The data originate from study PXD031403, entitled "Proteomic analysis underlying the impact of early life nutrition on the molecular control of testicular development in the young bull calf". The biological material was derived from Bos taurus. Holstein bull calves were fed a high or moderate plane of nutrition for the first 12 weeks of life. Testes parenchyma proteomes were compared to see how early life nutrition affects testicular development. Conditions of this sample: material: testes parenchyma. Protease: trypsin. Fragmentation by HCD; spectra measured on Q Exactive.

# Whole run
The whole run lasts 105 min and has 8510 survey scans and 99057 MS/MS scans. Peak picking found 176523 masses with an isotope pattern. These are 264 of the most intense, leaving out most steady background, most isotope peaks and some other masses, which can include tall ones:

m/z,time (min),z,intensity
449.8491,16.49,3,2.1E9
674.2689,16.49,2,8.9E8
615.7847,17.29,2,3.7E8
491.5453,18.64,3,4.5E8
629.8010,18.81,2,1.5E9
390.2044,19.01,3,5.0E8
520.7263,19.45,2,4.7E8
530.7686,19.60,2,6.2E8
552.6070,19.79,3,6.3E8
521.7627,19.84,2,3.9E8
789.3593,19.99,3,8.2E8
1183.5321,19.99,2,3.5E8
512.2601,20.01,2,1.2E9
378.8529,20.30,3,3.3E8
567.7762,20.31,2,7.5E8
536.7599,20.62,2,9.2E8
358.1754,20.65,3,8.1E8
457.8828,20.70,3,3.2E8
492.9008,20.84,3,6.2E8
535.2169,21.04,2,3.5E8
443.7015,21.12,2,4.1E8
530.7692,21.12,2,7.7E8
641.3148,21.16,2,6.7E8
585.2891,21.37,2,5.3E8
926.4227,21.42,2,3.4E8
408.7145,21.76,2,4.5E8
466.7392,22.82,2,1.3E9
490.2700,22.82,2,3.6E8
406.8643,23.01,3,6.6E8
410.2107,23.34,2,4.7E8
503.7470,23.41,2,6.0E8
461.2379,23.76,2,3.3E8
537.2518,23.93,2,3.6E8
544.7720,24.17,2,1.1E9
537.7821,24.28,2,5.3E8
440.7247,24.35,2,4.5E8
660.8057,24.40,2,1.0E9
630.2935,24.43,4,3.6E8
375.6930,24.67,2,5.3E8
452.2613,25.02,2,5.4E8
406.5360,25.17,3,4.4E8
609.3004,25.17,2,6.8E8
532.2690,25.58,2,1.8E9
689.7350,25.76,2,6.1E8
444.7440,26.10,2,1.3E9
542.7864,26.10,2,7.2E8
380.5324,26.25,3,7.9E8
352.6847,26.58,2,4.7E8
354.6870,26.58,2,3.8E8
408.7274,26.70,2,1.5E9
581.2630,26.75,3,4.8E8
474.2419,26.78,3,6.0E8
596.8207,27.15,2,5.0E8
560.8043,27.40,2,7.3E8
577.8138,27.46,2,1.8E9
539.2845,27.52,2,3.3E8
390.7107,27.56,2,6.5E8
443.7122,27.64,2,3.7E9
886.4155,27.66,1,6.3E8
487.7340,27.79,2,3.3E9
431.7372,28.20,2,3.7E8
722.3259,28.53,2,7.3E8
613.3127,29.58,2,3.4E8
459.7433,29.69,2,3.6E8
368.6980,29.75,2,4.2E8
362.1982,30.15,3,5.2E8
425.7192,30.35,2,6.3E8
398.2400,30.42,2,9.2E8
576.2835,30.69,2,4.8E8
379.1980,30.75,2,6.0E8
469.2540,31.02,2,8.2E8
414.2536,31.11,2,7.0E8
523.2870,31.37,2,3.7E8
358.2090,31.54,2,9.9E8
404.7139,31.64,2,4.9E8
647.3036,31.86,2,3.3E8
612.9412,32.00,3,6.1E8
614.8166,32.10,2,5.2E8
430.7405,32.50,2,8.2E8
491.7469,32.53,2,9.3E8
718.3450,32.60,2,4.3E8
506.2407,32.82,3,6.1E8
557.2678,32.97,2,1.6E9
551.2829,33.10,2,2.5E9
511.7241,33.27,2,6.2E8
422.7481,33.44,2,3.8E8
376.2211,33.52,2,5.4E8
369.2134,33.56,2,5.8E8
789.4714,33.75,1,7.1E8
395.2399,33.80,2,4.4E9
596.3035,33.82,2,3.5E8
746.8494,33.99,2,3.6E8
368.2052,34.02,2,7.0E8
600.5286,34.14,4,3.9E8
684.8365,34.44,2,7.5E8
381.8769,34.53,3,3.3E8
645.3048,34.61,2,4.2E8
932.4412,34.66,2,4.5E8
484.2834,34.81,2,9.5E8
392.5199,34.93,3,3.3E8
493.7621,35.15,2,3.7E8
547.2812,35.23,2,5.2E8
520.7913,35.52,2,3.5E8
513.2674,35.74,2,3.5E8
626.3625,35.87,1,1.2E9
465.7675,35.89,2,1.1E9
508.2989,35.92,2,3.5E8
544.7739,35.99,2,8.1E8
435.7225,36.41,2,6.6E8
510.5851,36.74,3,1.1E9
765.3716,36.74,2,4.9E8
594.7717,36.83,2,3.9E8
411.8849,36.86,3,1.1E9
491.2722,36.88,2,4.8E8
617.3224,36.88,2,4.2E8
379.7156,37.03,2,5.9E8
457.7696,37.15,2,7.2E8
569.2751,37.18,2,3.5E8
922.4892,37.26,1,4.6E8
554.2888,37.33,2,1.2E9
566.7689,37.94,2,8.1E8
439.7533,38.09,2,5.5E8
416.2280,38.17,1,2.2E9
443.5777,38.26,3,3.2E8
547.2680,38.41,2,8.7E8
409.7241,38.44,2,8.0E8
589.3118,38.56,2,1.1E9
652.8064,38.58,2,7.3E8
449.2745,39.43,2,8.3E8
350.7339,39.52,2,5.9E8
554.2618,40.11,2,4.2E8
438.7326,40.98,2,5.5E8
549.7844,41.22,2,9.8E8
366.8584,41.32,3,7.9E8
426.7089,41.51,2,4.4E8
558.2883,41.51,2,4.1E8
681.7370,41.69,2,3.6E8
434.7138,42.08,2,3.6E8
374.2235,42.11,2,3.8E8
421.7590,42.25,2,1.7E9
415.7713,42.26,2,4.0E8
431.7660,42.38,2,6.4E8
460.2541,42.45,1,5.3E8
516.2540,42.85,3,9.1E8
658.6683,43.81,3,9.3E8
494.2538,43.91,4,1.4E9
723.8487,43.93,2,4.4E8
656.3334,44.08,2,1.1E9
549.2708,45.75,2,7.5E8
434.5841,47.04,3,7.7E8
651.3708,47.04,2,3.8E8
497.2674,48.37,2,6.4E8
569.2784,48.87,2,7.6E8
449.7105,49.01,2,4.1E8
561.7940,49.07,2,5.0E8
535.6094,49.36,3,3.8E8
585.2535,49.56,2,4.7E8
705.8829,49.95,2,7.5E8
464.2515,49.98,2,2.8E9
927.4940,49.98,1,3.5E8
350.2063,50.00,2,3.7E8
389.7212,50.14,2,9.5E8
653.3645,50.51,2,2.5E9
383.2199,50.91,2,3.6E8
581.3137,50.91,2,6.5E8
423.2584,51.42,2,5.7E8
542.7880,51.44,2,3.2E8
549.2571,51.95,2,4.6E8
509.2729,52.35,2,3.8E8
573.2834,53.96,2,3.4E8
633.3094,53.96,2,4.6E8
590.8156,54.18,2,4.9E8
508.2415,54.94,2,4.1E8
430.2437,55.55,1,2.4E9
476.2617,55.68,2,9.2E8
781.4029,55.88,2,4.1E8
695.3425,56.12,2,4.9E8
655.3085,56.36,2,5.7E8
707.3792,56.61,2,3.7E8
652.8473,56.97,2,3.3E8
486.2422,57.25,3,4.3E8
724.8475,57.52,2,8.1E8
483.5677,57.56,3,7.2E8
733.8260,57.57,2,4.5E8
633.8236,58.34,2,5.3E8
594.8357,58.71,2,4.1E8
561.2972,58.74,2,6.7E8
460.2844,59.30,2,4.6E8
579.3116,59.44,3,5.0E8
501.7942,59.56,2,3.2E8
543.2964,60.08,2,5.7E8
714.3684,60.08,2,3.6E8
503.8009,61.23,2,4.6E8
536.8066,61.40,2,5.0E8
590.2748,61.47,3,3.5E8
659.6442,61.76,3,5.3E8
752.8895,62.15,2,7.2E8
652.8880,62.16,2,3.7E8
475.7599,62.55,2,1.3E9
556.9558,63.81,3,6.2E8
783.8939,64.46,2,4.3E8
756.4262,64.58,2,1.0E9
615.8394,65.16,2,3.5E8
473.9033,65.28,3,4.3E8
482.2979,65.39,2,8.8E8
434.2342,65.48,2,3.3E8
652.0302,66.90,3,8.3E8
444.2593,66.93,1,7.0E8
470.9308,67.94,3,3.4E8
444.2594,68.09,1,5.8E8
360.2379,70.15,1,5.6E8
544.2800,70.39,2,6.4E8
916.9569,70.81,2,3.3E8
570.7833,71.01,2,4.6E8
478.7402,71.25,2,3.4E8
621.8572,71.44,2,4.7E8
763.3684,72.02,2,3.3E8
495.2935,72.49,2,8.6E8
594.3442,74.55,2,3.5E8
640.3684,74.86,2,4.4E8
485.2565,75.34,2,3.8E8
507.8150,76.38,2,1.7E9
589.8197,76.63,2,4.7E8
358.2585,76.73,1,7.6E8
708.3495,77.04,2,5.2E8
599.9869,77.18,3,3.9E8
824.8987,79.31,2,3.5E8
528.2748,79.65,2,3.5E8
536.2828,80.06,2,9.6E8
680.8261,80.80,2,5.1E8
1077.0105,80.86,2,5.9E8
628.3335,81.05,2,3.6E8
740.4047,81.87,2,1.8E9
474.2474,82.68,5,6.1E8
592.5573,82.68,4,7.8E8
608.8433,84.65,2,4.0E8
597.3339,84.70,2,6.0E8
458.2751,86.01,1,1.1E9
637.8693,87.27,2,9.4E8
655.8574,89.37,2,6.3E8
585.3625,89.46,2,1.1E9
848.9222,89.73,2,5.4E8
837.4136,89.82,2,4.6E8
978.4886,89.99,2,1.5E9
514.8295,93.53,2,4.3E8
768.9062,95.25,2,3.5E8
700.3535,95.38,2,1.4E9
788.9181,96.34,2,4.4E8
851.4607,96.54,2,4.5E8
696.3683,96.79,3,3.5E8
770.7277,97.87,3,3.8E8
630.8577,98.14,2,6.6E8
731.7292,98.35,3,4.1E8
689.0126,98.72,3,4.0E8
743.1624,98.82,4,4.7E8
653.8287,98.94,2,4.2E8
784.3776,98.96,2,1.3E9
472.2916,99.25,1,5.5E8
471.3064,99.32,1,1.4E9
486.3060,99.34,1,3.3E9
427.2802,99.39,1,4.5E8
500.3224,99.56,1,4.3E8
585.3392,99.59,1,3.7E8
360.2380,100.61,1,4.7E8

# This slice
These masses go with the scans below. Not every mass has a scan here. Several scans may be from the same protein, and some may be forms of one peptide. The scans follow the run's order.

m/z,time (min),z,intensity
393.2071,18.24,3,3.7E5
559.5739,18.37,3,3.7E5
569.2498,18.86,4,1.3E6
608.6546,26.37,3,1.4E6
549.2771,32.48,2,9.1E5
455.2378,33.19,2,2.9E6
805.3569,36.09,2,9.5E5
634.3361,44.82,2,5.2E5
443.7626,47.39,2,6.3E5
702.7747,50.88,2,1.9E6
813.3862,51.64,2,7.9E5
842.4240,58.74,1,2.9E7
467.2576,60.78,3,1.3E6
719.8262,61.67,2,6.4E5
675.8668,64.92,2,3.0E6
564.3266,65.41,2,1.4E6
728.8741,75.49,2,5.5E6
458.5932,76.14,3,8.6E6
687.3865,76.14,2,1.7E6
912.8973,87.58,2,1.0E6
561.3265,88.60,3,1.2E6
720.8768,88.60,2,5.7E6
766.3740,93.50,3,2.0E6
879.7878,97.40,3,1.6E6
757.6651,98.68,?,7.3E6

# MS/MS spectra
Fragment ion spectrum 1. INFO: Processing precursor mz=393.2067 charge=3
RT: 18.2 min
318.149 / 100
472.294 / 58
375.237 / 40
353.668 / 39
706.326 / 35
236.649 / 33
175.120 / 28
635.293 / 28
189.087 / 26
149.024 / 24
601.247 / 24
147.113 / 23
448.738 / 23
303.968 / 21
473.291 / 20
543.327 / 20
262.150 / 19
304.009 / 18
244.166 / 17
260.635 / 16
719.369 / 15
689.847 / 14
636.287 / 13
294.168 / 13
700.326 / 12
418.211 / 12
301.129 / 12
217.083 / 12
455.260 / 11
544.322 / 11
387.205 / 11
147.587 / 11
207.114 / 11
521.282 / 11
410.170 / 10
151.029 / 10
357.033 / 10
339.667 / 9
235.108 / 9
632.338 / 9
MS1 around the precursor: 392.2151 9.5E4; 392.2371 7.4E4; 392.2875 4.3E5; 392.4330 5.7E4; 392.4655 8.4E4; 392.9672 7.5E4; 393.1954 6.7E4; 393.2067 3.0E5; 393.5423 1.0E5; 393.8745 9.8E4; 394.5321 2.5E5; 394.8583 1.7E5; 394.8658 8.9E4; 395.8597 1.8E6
Peak assignments: 175.120: y1 | 262.150: y2 | 375.237: y3 | 472.294: y4 | 236.649: y4++ | 543.327: y5 | 294.168: b2 | 147.587: b2++ | 260.635: b4++ | 635.293: b5 | 318.149: b5++ | 706.326: b6 | 353.668: b6++ | 455.260: y4-NH3 | 387.205: precursor-H2O+++
Candidates:
1. HRPEDAPLSR: very high, 99%

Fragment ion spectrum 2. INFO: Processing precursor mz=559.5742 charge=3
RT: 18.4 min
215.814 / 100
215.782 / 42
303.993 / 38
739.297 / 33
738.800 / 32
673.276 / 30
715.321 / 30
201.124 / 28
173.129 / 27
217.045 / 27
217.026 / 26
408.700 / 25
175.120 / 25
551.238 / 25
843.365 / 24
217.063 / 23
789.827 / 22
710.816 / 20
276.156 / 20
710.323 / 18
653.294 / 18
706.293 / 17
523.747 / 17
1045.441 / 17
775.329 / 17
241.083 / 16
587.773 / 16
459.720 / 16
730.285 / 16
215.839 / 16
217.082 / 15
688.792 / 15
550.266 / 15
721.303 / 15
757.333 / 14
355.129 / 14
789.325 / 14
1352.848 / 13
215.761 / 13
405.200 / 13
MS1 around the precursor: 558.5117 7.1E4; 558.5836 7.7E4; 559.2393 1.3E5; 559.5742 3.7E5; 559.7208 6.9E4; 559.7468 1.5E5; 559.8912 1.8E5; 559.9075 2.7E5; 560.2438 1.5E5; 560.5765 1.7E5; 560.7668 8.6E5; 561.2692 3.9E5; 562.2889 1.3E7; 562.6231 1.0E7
Peak assignments: 276.156: y2 | 405.200: y3 | 706.293: y6 | 1045.441: y9 | 673.276: y12++ | 738.800: y13++ | 789.325: y14++ | 201.124: b2 | 730.285: y13-NH3++ | 715.321: b7-H2O | 173.129: a2 | 739.297: y13++ 13C | 789.827: y14++ 13C
Candidates:
1. VTMNGETTHGDEEEK: very high, 99%

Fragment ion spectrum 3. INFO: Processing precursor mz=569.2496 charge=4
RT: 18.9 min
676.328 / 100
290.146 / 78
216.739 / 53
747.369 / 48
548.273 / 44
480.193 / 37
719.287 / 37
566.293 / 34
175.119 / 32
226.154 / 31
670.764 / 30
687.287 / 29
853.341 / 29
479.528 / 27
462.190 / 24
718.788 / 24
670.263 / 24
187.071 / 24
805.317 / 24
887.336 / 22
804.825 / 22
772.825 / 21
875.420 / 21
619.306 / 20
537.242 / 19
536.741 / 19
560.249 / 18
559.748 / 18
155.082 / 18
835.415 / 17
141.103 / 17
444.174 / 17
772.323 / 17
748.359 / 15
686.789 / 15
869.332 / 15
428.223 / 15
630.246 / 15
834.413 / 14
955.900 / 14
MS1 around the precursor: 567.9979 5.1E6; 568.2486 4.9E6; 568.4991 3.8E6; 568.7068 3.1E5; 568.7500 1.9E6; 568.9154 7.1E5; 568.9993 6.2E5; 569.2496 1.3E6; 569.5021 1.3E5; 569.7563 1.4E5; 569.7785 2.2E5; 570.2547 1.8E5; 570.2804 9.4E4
Peak assignments: no assignments
Candidates: no confident match

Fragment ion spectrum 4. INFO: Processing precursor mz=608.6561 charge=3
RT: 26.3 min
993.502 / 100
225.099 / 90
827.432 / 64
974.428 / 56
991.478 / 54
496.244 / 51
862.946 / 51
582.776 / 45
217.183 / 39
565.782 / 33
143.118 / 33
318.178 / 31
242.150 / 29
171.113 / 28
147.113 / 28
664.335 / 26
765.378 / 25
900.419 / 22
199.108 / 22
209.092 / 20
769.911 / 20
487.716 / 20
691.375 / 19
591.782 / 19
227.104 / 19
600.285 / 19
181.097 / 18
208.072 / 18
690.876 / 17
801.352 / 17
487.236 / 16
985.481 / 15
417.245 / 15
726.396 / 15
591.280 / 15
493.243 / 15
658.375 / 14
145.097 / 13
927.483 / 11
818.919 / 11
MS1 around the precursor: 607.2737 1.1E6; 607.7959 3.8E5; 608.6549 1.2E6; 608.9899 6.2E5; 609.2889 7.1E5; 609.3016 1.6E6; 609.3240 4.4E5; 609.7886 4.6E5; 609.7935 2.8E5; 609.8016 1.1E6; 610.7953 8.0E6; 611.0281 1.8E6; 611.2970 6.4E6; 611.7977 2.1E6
Peak assignments: 147.113: y1 | 658.375: y6 | 690.876: y12++ | 726.396: y13++ | 769.911: y14++ | 827.432: y15++ | 862.946: y16++ | 171.113: b2 | 818.919: y15-NH3++ | 143.118: a2 | 691.375: y12++ 13C
Candidates:
1. VADSATEVQHKPTEALK: high, 90%
Apparently also in the isolation window: SHGQDYLVGNK/2 at m/z 609.30, with 225.099: b2 | 318.178: y3 | 417.245: y4 | 801.352: b7 | 900.419: b8 | 993.502: y9

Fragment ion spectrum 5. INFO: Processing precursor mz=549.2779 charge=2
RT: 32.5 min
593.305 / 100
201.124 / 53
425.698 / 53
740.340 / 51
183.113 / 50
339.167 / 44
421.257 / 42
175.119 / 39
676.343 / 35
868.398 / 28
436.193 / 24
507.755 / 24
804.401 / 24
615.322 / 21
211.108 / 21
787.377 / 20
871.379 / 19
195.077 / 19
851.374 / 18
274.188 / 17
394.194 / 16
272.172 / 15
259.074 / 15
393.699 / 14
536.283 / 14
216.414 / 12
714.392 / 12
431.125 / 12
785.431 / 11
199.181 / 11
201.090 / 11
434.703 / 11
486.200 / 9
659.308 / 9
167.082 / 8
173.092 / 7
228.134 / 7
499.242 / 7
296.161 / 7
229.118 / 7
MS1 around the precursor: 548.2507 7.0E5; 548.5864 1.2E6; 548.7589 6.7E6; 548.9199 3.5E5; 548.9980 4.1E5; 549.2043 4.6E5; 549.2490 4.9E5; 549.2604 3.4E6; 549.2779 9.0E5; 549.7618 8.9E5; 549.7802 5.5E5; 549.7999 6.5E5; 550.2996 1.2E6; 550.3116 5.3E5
Peak assignments: 175.119: y1 | 272.172: y2 | 871.379: y7 | 436.193: y7++ | 199.181: a2
Candidates:
1. ILPDEEEPR: high, 90%
Apparently also in the isolation window: EVQM[Oxidation]GDFVR/2 at m/z 548.76, with 229.118: b2 | 274.188: y2 | 421.257: y3 | 536.283: y4 | 593.305: y5 | 740.340: y6 | 868.398: y7

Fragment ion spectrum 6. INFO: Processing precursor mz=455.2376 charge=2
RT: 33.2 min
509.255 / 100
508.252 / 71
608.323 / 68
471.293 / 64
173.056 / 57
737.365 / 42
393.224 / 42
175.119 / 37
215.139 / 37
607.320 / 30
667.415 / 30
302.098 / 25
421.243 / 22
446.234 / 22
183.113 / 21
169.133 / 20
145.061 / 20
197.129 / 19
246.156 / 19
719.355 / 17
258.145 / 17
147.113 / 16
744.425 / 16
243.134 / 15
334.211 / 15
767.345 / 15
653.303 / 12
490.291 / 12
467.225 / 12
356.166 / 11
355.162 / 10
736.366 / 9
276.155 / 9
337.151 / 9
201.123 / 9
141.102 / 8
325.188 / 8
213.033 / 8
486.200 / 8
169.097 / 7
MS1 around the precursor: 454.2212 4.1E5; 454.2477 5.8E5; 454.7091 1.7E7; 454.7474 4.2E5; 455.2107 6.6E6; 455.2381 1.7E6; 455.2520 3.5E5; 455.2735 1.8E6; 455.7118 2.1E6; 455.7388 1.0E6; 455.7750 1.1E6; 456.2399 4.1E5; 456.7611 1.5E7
Peak assignments: 147.113: y1 | 276.155: y2 | 490.291: y4 | 258.145: y2-H2O | 446.234: precursor-H2O++
Candidates:
1. QGSFTIEK: low, 55%

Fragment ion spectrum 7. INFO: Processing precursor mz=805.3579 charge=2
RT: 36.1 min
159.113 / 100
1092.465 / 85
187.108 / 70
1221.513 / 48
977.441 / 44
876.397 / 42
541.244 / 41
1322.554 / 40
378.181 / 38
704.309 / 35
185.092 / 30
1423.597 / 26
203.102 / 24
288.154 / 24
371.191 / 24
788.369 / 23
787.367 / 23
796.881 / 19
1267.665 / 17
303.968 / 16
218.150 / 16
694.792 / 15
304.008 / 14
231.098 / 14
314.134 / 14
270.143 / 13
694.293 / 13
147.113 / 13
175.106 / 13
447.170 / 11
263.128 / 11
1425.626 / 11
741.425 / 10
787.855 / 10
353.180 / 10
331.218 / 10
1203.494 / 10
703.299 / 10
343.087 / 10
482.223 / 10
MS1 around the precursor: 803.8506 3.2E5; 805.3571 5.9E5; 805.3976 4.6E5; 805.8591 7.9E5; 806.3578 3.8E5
Peak assignments: 147.113: y1 | 218.150: y2 | 378.181: y3 | 541.244: y4 | 704.309: y5 | 876.397: y7 | 977.441: y8 | 1092.465: y9 | 1221.513: y10 | 1322.554: y11 | 1423.597: y12 | 187.108: b2 | 288.154: b3 | 1203.494: y10-H2O | 703.299: y12-H2O++ | 270.143: b3-H2O | 371.191: b4-H2O | 159.113: a2 | 175.106: internal TT-CO | 185.092: internal TT-H2O | 203.102: internal TT | 231.098: internal TE | 447.170: internal TTED
Candidates:
1. SVTTEDTATYYC[Carbamidomethyl]AK: very high, 99%

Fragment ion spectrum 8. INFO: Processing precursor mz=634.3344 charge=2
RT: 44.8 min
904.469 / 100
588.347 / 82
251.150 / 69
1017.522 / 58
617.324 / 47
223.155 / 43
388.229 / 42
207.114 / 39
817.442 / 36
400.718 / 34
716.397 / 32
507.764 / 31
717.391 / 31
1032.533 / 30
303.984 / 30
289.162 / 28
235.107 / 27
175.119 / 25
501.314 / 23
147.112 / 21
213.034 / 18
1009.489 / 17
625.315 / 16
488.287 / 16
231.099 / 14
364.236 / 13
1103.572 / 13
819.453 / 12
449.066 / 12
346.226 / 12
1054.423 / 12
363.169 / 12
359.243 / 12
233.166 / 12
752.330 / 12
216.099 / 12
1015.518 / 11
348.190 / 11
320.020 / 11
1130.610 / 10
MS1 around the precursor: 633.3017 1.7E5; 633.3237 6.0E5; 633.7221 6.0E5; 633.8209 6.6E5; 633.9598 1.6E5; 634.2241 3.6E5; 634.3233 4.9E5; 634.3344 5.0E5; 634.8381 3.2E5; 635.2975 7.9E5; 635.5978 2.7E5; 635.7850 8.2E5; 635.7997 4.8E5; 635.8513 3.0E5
Peak assignments: 147.112: y1 | 348.190: y3 | 1017.522: y10 | 1130.610: y11 | 251.150: b2 | 364.236: b3 | 346.226: b3-H2O | 223.155: a2
Candidates:
1. HLIGGLDDVSNK: high, 90%

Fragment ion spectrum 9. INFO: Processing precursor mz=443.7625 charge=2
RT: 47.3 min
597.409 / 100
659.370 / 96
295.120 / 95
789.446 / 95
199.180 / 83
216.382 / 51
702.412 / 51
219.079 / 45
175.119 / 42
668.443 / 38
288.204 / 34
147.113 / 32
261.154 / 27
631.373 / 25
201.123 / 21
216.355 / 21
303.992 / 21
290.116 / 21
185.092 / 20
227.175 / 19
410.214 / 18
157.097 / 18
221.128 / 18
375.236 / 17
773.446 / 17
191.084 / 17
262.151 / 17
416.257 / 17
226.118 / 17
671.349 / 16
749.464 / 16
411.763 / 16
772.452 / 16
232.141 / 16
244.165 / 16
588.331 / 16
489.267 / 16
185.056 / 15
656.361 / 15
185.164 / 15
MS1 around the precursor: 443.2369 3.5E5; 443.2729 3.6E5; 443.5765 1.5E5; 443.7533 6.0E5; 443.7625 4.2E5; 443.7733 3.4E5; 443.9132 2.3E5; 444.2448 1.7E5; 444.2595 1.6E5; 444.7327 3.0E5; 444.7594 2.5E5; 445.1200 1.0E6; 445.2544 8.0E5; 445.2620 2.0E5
Peak assignments: 175.119: y1 | 288.204: y2 | 597.409: y5 | 668.443: y6 | 219.079: b2 | 290.116: b3 | 226.118: b3-CH4SO | 191.084: a2 | 411.763: precursor-CH4SO++
Candidates:
1. M[Oxidation]AAPVLLR: very high, 98%

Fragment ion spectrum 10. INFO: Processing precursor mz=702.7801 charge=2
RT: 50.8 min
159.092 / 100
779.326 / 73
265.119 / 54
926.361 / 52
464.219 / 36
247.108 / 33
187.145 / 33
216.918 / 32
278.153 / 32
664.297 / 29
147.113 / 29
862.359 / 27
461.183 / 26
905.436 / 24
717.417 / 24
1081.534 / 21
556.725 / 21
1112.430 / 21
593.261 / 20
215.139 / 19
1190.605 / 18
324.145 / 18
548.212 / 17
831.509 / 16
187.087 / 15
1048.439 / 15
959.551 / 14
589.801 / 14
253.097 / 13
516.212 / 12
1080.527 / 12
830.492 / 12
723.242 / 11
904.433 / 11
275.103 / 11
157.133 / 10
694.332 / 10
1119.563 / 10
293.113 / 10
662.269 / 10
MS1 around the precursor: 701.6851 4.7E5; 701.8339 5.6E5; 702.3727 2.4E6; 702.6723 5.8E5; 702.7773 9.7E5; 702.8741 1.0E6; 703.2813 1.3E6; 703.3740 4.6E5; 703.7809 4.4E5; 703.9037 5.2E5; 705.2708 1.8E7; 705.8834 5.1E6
Peak assignments: 147.113: y1 | 278.153: y2 | 464.219: y4 | 593.261: y5 | 664.297: y6 | 779.326: y7 | 926.361: y8 | 1112.430: y9 | 556.725: y9++ | 293.113: b2 | 862.359: y8-CH4SO | 1048.439: y9-CH4SO | 548.212: y9-NH3++ | 275.103: b2-H2O | 461.183: b3-H2O | 723.242: b5-H2O | 265.119: a2 | 159.092: imm W
Candidates:
1. EYWM[Oxidation]DAEGEMK: high, 90%

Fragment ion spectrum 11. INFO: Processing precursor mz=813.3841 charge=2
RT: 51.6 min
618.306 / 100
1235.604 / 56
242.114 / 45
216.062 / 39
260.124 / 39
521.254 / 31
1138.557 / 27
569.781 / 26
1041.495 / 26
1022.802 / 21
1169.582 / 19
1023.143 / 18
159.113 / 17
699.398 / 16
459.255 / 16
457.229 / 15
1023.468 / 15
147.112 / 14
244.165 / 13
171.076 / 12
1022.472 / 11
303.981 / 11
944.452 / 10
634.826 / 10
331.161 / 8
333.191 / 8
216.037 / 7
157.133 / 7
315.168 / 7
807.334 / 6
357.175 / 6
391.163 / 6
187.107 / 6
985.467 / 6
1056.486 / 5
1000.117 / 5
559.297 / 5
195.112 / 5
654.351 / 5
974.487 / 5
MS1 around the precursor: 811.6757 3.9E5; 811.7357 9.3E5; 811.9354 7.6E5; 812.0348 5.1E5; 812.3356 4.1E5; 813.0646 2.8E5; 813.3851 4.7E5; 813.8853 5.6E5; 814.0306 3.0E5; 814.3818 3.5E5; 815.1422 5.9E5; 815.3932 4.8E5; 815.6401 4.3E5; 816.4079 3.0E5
Peak assignments: 147.112: y1 | 333.191: y2 | 944.452: y9 | 1041.495: y10 | 521.254: y10++ | 1138.557: y11 | 569.781: y11++ | 1235.604: y12 | 618.306: y12++ | 260.124: b3 | 391.163: b4 | 171.076: b2-H2O | 242.114: b3-H2O | 195.112: internal PP
Candidates:
1. STAMPPPPGSSGPEWK: very high, 99%

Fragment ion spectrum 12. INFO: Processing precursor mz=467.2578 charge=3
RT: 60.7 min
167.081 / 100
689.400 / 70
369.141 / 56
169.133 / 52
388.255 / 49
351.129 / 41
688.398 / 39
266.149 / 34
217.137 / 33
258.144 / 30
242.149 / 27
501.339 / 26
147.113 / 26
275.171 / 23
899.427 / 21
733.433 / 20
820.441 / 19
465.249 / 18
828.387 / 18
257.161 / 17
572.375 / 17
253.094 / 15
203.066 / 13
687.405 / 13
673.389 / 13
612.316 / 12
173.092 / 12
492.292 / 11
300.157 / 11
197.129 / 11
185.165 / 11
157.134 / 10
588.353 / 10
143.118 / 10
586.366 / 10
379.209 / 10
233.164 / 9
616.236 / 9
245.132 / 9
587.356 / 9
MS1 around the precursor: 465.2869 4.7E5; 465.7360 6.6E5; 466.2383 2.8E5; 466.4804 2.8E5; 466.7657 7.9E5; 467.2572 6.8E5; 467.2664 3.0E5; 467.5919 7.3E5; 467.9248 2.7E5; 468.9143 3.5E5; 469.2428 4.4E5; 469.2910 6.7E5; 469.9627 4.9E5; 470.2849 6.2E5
Peak assignments: 147.113: y1 | 275.171: y2 | 388.255: y3 | 501.339: y4 | 572.375: y5 | 687.405: y6 | 465.249: b4 | 612.316: b5 | 828.387: b7 | 899.427: b8 | 257.161: y2-H2O | 258.144: y2-NH3 | 185.165: a2 | 300.157: internal DAI
Candidates:
1. LVHDFTDAIIQK: very high, 99%

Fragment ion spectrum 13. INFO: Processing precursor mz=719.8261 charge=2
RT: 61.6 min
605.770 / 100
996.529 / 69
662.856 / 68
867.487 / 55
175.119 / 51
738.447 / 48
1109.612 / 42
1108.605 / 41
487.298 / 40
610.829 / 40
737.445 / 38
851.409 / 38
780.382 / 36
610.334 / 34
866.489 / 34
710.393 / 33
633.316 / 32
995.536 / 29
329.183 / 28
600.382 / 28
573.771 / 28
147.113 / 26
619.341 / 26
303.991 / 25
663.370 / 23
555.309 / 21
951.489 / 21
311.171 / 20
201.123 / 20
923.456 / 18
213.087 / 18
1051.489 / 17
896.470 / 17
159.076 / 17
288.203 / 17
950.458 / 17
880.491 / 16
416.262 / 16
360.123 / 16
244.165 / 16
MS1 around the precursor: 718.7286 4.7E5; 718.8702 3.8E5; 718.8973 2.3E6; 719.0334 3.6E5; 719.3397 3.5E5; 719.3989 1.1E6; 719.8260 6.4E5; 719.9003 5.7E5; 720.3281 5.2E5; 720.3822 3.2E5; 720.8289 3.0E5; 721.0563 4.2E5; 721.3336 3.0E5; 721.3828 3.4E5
Peak assignments: 175.119: y1 | 288.203: y2 | 633.316: y5 | 780.382: y6 | 605.770: y10++ | 573.771: y10-CH4SO++ | 201.123: a2 | 360.123: internal PDM[Oxidation]
Candidates:
1. LDPDM[Oxidation]AFC[Carbamidomethyl]ANIR: very high, 99%

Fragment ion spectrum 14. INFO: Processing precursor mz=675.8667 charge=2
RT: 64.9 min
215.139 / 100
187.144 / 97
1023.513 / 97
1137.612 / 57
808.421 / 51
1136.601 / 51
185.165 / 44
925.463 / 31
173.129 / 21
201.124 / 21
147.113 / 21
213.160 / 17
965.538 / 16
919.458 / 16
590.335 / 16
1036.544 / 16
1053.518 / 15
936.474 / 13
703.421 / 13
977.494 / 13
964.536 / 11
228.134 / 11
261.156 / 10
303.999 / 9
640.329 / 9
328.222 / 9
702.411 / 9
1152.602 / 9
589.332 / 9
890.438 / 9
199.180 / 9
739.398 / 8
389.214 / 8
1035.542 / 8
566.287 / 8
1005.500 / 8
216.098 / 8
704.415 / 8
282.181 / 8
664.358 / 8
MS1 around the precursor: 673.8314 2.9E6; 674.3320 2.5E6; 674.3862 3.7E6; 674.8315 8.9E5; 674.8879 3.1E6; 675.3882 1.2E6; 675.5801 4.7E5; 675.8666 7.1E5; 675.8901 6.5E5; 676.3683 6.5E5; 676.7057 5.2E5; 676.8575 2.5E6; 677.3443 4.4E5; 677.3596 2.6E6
Peak assignments: 147.113: y1 | 664.358: y5 | 808.421: y7 | 936.474: y8 | 1023.513: y9 | 1136.601: y10 | 215.139: b2 | 328.222: b3 | 919.458: y8-NH3 | 1005.500: y9-H2O | 187.144: a2 | 216.098: internal SQ | 1137.612: y10 13C
Candidates:
1. TLISQGSQEFLK: very high, 99%
Apparently also in the isolation window: LSVQGEVSTFTGK/2 at m/z 676.86, with 201.124: b2 | 640.329: y6 | 739.398: y7 | 925.463: y9 | 1053.518: y10

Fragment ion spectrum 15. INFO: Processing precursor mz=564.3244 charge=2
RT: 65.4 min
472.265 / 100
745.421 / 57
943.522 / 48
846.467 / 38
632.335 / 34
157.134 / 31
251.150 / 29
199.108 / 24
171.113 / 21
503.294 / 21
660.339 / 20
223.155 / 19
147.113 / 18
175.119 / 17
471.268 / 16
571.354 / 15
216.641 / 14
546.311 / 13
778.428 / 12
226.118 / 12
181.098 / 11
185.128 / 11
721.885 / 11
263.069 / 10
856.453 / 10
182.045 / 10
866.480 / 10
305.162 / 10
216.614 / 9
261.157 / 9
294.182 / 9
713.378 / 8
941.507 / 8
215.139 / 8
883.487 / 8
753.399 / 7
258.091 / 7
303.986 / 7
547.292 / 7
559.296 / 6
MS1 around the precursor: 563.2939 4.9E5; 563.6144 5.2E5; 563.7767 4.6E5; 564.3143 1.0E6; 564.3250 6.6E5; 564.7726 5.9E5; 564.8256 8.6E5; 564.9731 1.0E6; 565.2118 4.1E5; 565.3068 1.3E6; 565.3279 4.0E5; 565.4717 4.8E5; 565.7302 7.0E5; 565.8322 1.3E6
Peak assignments: 175.119: y1 | 503.294: y4 | 632.335: y5 | 745.421: y6 | 846.467: y7 | 943.522: y8 | 472.265: y8++ | 185.128: b2 | 157.134: a2 | 171.113: internal PT-CO | 181.098: internal PT-H2O | 199.108: internal PT | 215.139: internal TL
Candidates:
1. ALPTLESLQR: very high, 99%

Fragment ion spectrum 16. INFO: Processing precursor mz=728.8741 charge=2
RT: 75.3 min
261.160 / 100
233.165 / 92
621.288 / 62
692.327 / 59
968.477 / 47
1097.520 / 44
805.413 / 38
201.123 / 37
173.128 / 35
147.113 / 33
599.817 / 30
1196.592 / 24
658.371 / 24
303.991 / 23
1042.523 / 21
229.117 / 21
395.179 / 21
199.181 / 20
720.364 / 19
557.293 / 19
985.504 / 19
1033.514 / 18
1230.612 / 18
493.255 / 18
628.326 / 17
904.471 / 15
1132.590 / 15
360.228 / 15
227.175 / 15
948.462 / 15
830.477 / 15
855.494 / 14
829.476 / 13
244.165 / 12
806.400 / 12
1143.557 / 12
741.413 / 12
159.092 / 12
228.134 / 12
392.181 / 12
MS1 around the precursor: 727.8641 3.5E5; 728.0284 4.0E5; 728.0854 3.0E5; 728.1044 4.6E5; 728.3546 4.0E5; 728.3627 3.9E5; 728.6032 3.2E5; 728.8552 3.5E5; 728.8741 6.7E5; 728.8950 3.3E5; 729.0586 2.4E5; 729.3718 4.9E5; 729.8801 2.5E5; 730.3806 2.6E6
Peak assignments: 147.113: y1 | 621.288: y5 | 692.327: y6 | 805.413: y7 | 968.477: y8 | 1097.520: y9 | 1196.592: y10 | 261.160: b2 | 360.228: b3 | 557.293: y5-CH4SO | 628.326: y6-CH4SO | 741.413: y7-CH4SO | 1033.514: y9-CH4SO | 1132.590: y10-CH4SO | 233.165: a2 | 720.364: precursor-NH3++ | 201.123: internal VE-CO | 229.117: internal VE | 392.181: internal VEY
Candidates:
1. FLVEYIAPM[Oxidation]TEK: very high, 99%

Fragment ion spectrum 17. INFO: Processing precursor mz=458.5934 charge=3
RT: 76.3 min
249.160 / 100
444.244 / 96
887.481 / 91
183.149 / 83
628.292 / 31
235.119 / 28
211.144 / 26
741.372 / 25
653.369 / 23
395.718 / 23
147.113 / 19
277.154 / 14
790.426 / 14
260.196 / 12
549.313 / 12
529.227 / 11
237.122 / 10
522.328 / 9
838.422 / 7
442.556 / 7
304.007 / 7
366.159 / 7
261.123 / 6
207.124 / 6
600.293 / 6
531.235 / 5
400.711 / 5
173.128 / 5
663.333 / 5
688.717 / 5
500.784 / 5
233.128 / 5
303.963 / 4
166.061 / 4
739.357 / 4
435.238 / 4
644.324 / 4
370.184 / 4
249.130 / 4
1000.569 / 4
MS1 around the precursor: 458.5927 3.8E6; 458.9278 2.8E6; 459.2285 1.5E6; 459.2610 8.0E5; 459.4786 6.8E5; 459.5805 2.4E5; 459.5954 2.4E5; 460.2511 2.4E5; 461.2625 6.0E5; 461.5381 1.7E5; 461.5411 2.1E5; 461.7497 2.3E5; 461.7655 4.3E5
Peak assignments: 147.113: y1 | 260.196: y2 | 522.328: y4 | 653.369: y5 | 790.426: y6 | 395.718: y6++ | 887.481: y7 | 444.244: y7++ | 1000.569: y8 | 500.784: y8++ | 549.313: y9++ | 277.154: b2 | 249.160: a2 | 183.149: internal PL-CO | 207.124: internal PH-CO | 211.144: internal PL | 233.128: internal YP-CO | 235.119: internal PH | 261.123: internal YP | 366.159: internal PHM | 531.235: internal HMYV | 628.292: internal PHMYV | 739.357: internal PLPHMY | 741.372: internal PHMYVI
Candidates:
1. IYPLPHMYVIK: very high, 99%

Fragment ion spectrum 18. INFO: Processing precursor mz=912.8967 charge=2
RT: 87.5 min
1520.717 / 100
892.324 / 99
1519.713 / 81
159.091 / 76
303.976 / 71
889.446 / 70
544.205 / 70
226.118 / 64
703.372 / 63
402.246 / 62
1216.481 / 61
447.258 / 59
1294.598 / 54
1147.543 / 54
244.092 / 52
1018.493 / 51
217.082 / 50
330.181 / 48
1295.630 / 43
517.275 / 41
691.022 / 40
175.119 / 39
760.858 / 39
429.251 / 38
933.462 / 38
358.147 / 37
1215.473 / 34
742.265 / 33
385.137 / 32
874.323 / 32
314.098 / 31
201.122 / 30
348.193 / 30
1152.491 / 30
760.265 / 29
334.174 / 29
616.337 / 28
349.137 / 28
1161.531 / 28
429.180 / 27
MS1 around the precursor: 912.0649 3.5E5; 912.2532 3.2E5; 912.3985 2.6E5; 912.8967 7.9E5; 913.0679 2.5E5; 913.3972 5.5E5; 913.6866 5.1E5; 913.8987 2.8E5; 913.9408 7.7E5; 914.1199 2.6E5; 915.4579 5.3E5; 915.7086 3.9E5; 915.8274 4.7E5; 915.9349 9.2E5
Peak assignments: 349.137: y3 | 892.324: y8 | 201.122: b2 | 348.193: b3 | 447.258: b4 | 933.462: b8 | 1161.531: b10 | 244.092: y2-H2O | 874.323: y8-H2O | 330.181: b3-H2O | 429.251: b4-H2O | 334.174: internal SFV | 429.180: internal PMEA | 544.205: internal PMEAD
Candidates:
1. LSFVLEDEPMEADSEN: high, 90%

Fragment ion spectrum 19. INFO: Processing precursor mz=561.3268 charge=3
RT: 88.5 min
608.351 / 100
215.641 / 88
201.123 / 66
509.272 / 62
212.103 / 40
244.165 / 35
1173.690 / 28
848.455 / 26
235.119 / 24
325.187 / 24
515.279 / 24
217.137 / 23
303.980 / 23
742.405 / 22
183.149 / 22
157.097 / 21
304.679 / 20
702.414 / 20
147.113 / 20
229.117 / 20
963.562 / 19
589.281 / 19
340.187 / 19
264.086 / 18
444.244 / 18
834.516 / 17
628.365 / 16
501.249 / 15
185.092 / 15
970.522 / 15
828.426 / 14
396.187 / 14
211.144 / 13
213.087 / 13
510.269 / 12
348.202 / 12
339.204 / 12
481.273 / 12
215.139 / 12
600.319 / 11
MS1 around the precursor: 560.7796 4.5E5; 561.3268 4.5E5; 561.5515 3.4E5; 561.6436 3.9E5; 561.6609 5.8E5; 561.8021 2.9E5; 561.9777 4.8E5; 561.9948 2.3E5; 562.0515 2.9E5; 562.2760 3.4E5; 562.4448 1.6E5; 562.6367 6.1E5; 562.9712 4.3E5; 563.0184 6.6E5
Peak assignments: 147.113: y1 | 608.351: y5 | 304.679: y5++ | 834.516: y7 | 963.562: y8 | 1173.690: y10 | 185.092: b2 | 396.187: b4 | 509.272: b5 | 848.455: b8 | 157.097: a2 | 481.273: a5 | 325.187: internal PNI | 340.187: internal PIE | 348.202: internal IPH
Candidates:
1. PSPNIPIELIPHINK: very high, 99%

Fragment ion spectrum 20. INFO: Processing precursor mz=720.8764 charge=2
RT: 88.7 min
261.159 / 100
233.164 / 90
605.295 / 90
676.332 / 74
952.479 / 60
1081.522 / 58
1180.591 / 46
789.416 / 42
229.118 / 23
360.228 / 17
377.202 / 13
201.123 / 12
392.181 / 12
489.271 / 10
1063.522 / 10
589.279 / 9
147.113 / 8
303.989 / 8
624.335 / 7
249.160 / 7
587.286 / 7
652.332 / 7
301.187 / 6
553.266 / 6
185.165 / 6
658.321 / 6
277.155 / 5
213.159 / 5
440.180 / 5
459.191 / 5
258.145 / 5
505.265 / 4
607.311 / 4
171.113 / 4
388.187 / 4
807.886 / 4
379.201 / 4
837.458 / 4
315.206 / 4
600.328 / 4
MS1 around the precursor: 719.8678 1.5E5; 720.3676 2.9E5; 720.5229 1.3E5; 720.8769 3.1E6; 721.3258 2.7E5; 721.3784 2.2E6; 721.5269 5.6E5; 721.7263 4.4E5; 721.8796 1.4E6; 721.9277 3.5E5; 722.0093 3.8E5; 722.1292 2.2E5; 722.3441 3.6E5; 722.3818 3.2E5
Against scan 16, this peptide measures about 16.00 Da lighter. Recurring here: scan 16's b2, b3 and y1. Moved by the same mass: that scan's y5 to 605.295, y6 to 676.332, y7 to 789.416, y8 to 952.479, y9 to 1081.522.
Peak assignments: 147.113: y1 | 377.202: y3 | 605.295: y5 | 676.332: y6 | 789.416: y7 | 952.479: y8 | 1081.522: y9 | 1180.591: y10 | 261.159: b2 | 360.228: b3 | 489.271: b4 | 652.332: b5 | 258.145: y2-H2O | 587.286: y5-H2O | 658.321: y6-H2O | 233.164: a2 | 624.335: a5 | 185.165: internal LV-CO | 201.123: internal VE-CO | 213.159: internal LV | 229.118: internal VE | 249.160: internal YI-CO | 277.155: internal YI | 392.181: internal VEY | 459.191: internal PMTE | 505.265: internal LVEY
Candidates:
1. FLVEYIAPMTEK: very high, 99%

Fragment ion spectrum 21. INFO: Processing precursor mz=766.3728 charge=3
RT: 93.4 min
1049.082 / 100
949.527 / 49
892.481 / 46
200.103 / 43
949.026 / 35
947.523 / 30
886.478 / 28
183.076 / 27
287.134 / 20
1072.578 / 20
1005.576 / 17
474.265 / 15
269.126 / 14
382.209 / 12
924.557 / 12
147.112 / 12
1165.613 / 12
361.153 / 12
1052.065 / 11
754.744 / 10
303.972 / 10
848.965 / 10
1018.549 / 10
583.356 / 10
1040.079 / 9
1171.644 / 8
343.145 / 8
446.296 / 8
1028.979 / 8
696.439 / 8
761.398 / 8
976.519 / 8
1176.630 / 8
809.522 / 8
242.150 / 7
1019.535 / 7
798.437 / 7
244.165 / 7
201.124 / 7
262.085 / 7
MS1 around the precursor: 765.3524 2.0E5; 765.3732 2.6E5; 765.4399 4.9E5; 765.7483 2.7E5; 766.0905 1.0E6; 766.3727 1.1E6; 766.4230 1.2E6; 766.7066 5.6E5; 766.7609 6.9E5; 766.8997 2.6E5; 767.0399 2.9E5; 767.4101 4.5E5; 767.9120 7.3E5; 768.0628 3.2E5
Peak assignments: 147.112: y1 | 947.523: y8 | 474.265: y8++ | 1018.549: y9 | 1165.613: y10
Candidates:
1. DM[Oxidation]DLVEVNEAFAPQYLAVEK: low, 60%

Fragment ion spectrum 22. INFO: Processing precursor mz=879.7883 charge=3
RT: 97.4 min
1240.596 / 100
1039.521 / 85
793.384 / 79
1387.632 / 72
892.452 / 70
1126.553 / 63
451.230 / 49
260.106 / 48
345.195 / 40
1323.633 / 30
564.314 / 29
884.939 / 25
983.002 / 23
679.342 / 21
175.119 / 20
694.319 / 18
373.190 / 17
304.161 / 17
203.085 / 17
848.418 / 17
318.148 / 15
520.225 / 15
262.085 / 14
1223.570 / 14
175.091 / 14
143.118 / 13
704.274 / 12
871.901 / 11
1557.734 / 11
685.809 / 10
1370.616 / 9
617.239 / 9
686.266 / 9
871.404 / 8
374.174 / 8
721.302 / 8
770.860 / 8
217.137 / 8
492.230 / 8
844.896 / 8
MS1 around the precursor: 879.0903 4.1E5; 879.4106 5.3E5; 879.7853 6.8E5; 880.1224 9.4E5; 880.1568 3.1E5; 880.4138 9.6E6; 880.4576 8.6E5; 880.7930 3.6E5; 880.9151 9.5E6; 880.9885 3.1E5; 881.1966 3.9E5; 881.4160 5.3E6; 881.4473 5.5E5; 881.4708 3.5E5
Peak assignments: 175.119: y1 | 884.939: y16++ | 983.002: y18++ | 374.174: b3 | 770.860: y14-H2O++ | 217.137: a2
Candidates:
1. IMELSVPVPLEHDTDISESGISLR: low, 60%

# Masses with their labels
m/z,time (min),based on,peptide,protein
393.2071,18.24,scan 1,HRPEDAPLSR,INPP5D
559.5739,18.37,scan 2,VTMNGETTHGDEEEK,LIMCH1
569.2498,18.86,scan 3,unknown,-
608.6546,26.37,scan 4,VADSATEVQHKPTEALK,CEP170
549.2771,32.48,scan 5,ILPDEEEPR,Cytochrome P450 family 4 subfamily F member 3 (A0AAA9T2J3)
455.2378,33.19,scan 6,QGSFTIEK (uncertain),"CEP170, if the peptide is right"
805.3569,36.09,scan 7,SVTTEDTATYYC[Carbamidomethyl]AK,Ig-like domain-containing protein (A5D7Q2)
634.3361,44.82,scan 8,HLIGGLDDVSNK,PRKG1
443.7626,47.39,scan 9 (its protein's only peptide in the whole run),M[Oxidation]AAPVLLR,VKORC1L1 (rests on one peptide)
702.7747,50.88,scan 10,EYWM[Oxidation]DAEGEMK,SUB1
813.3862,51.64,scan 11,STAMPPPPGSSGPEWK,SCO1
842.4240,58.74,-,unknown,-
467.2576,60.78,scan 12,LVHDFTDAIIQK,Cytochrome P450 family 4 subfamily F member 3 (A0AAA9T2J3)
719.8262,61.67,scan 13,LDPDM[Oxidation]AFC[Carbamidomethyl]ANIR,PLOD1
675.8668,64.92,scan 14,TLISQGSQEFLK,Cytochrome P450 family 4 subfamily F member 3 (A0AAA9T2J3)
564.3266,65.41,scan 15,ALPTLESLQR,INPP5D
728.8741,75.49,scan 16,FLVEYIAPM[Oxidation]TEK,PLOD1
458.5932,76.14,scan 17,IYPLPHMYVIK,SDHB
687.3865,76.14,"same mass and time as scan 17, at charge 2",IYPLPHMYVIK,SDHB
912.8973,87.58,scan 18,LSFVLEDEPMEADSEN,ERLIN2
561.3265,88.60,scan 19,PSPNIPIELIPHINK,CEP170
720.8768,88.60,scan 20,FLVEYIAPMTEK,PLOD1
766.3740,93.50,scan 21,DM[Oxidation]DLVEVNEAFAPQYLAVEK (uncertain),"ACAA2, if the peptide is right"
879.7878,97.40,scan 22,IMELSVPVPLEHDTDISESGISLR (uncertain),"CEP170, if the peptide is right"
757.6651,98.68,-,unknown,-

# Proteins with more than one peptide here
- Scans 1 and 15: 2 peptides of phosphatidylinositol-3,4,5-trisphosphate 5-phosphatase (INPP5D, A7MBK3). These scans cover residues 227-236 and 1181-1190 of its 1194 residues.
- Scans 4 and 19: 2 peptides of Centrosomal protein of 170 kDa (CEP170, A0A3Q1MBV9). These scans cover residues 143-159 and 907-921 of its 1647 residues. Scans 6 and 22 may belong here too.
- Scans 5, 12 and 14: 3 peptides of Cytochrome P450 family 4 subfamily F member 3 (LOC534967, A0AAA9T2J3). These scans cover residues 280-291, 295-306 and 508-516 of its 540 residues.
- Scans 13, 16 and 20: 2 peptides of Procollagen-lysine,2-oxoglutarate 5-dioxygenase 1 (PLOD1, O77588). These scans cover residues 476-487 and 614-625 of its 726 residues.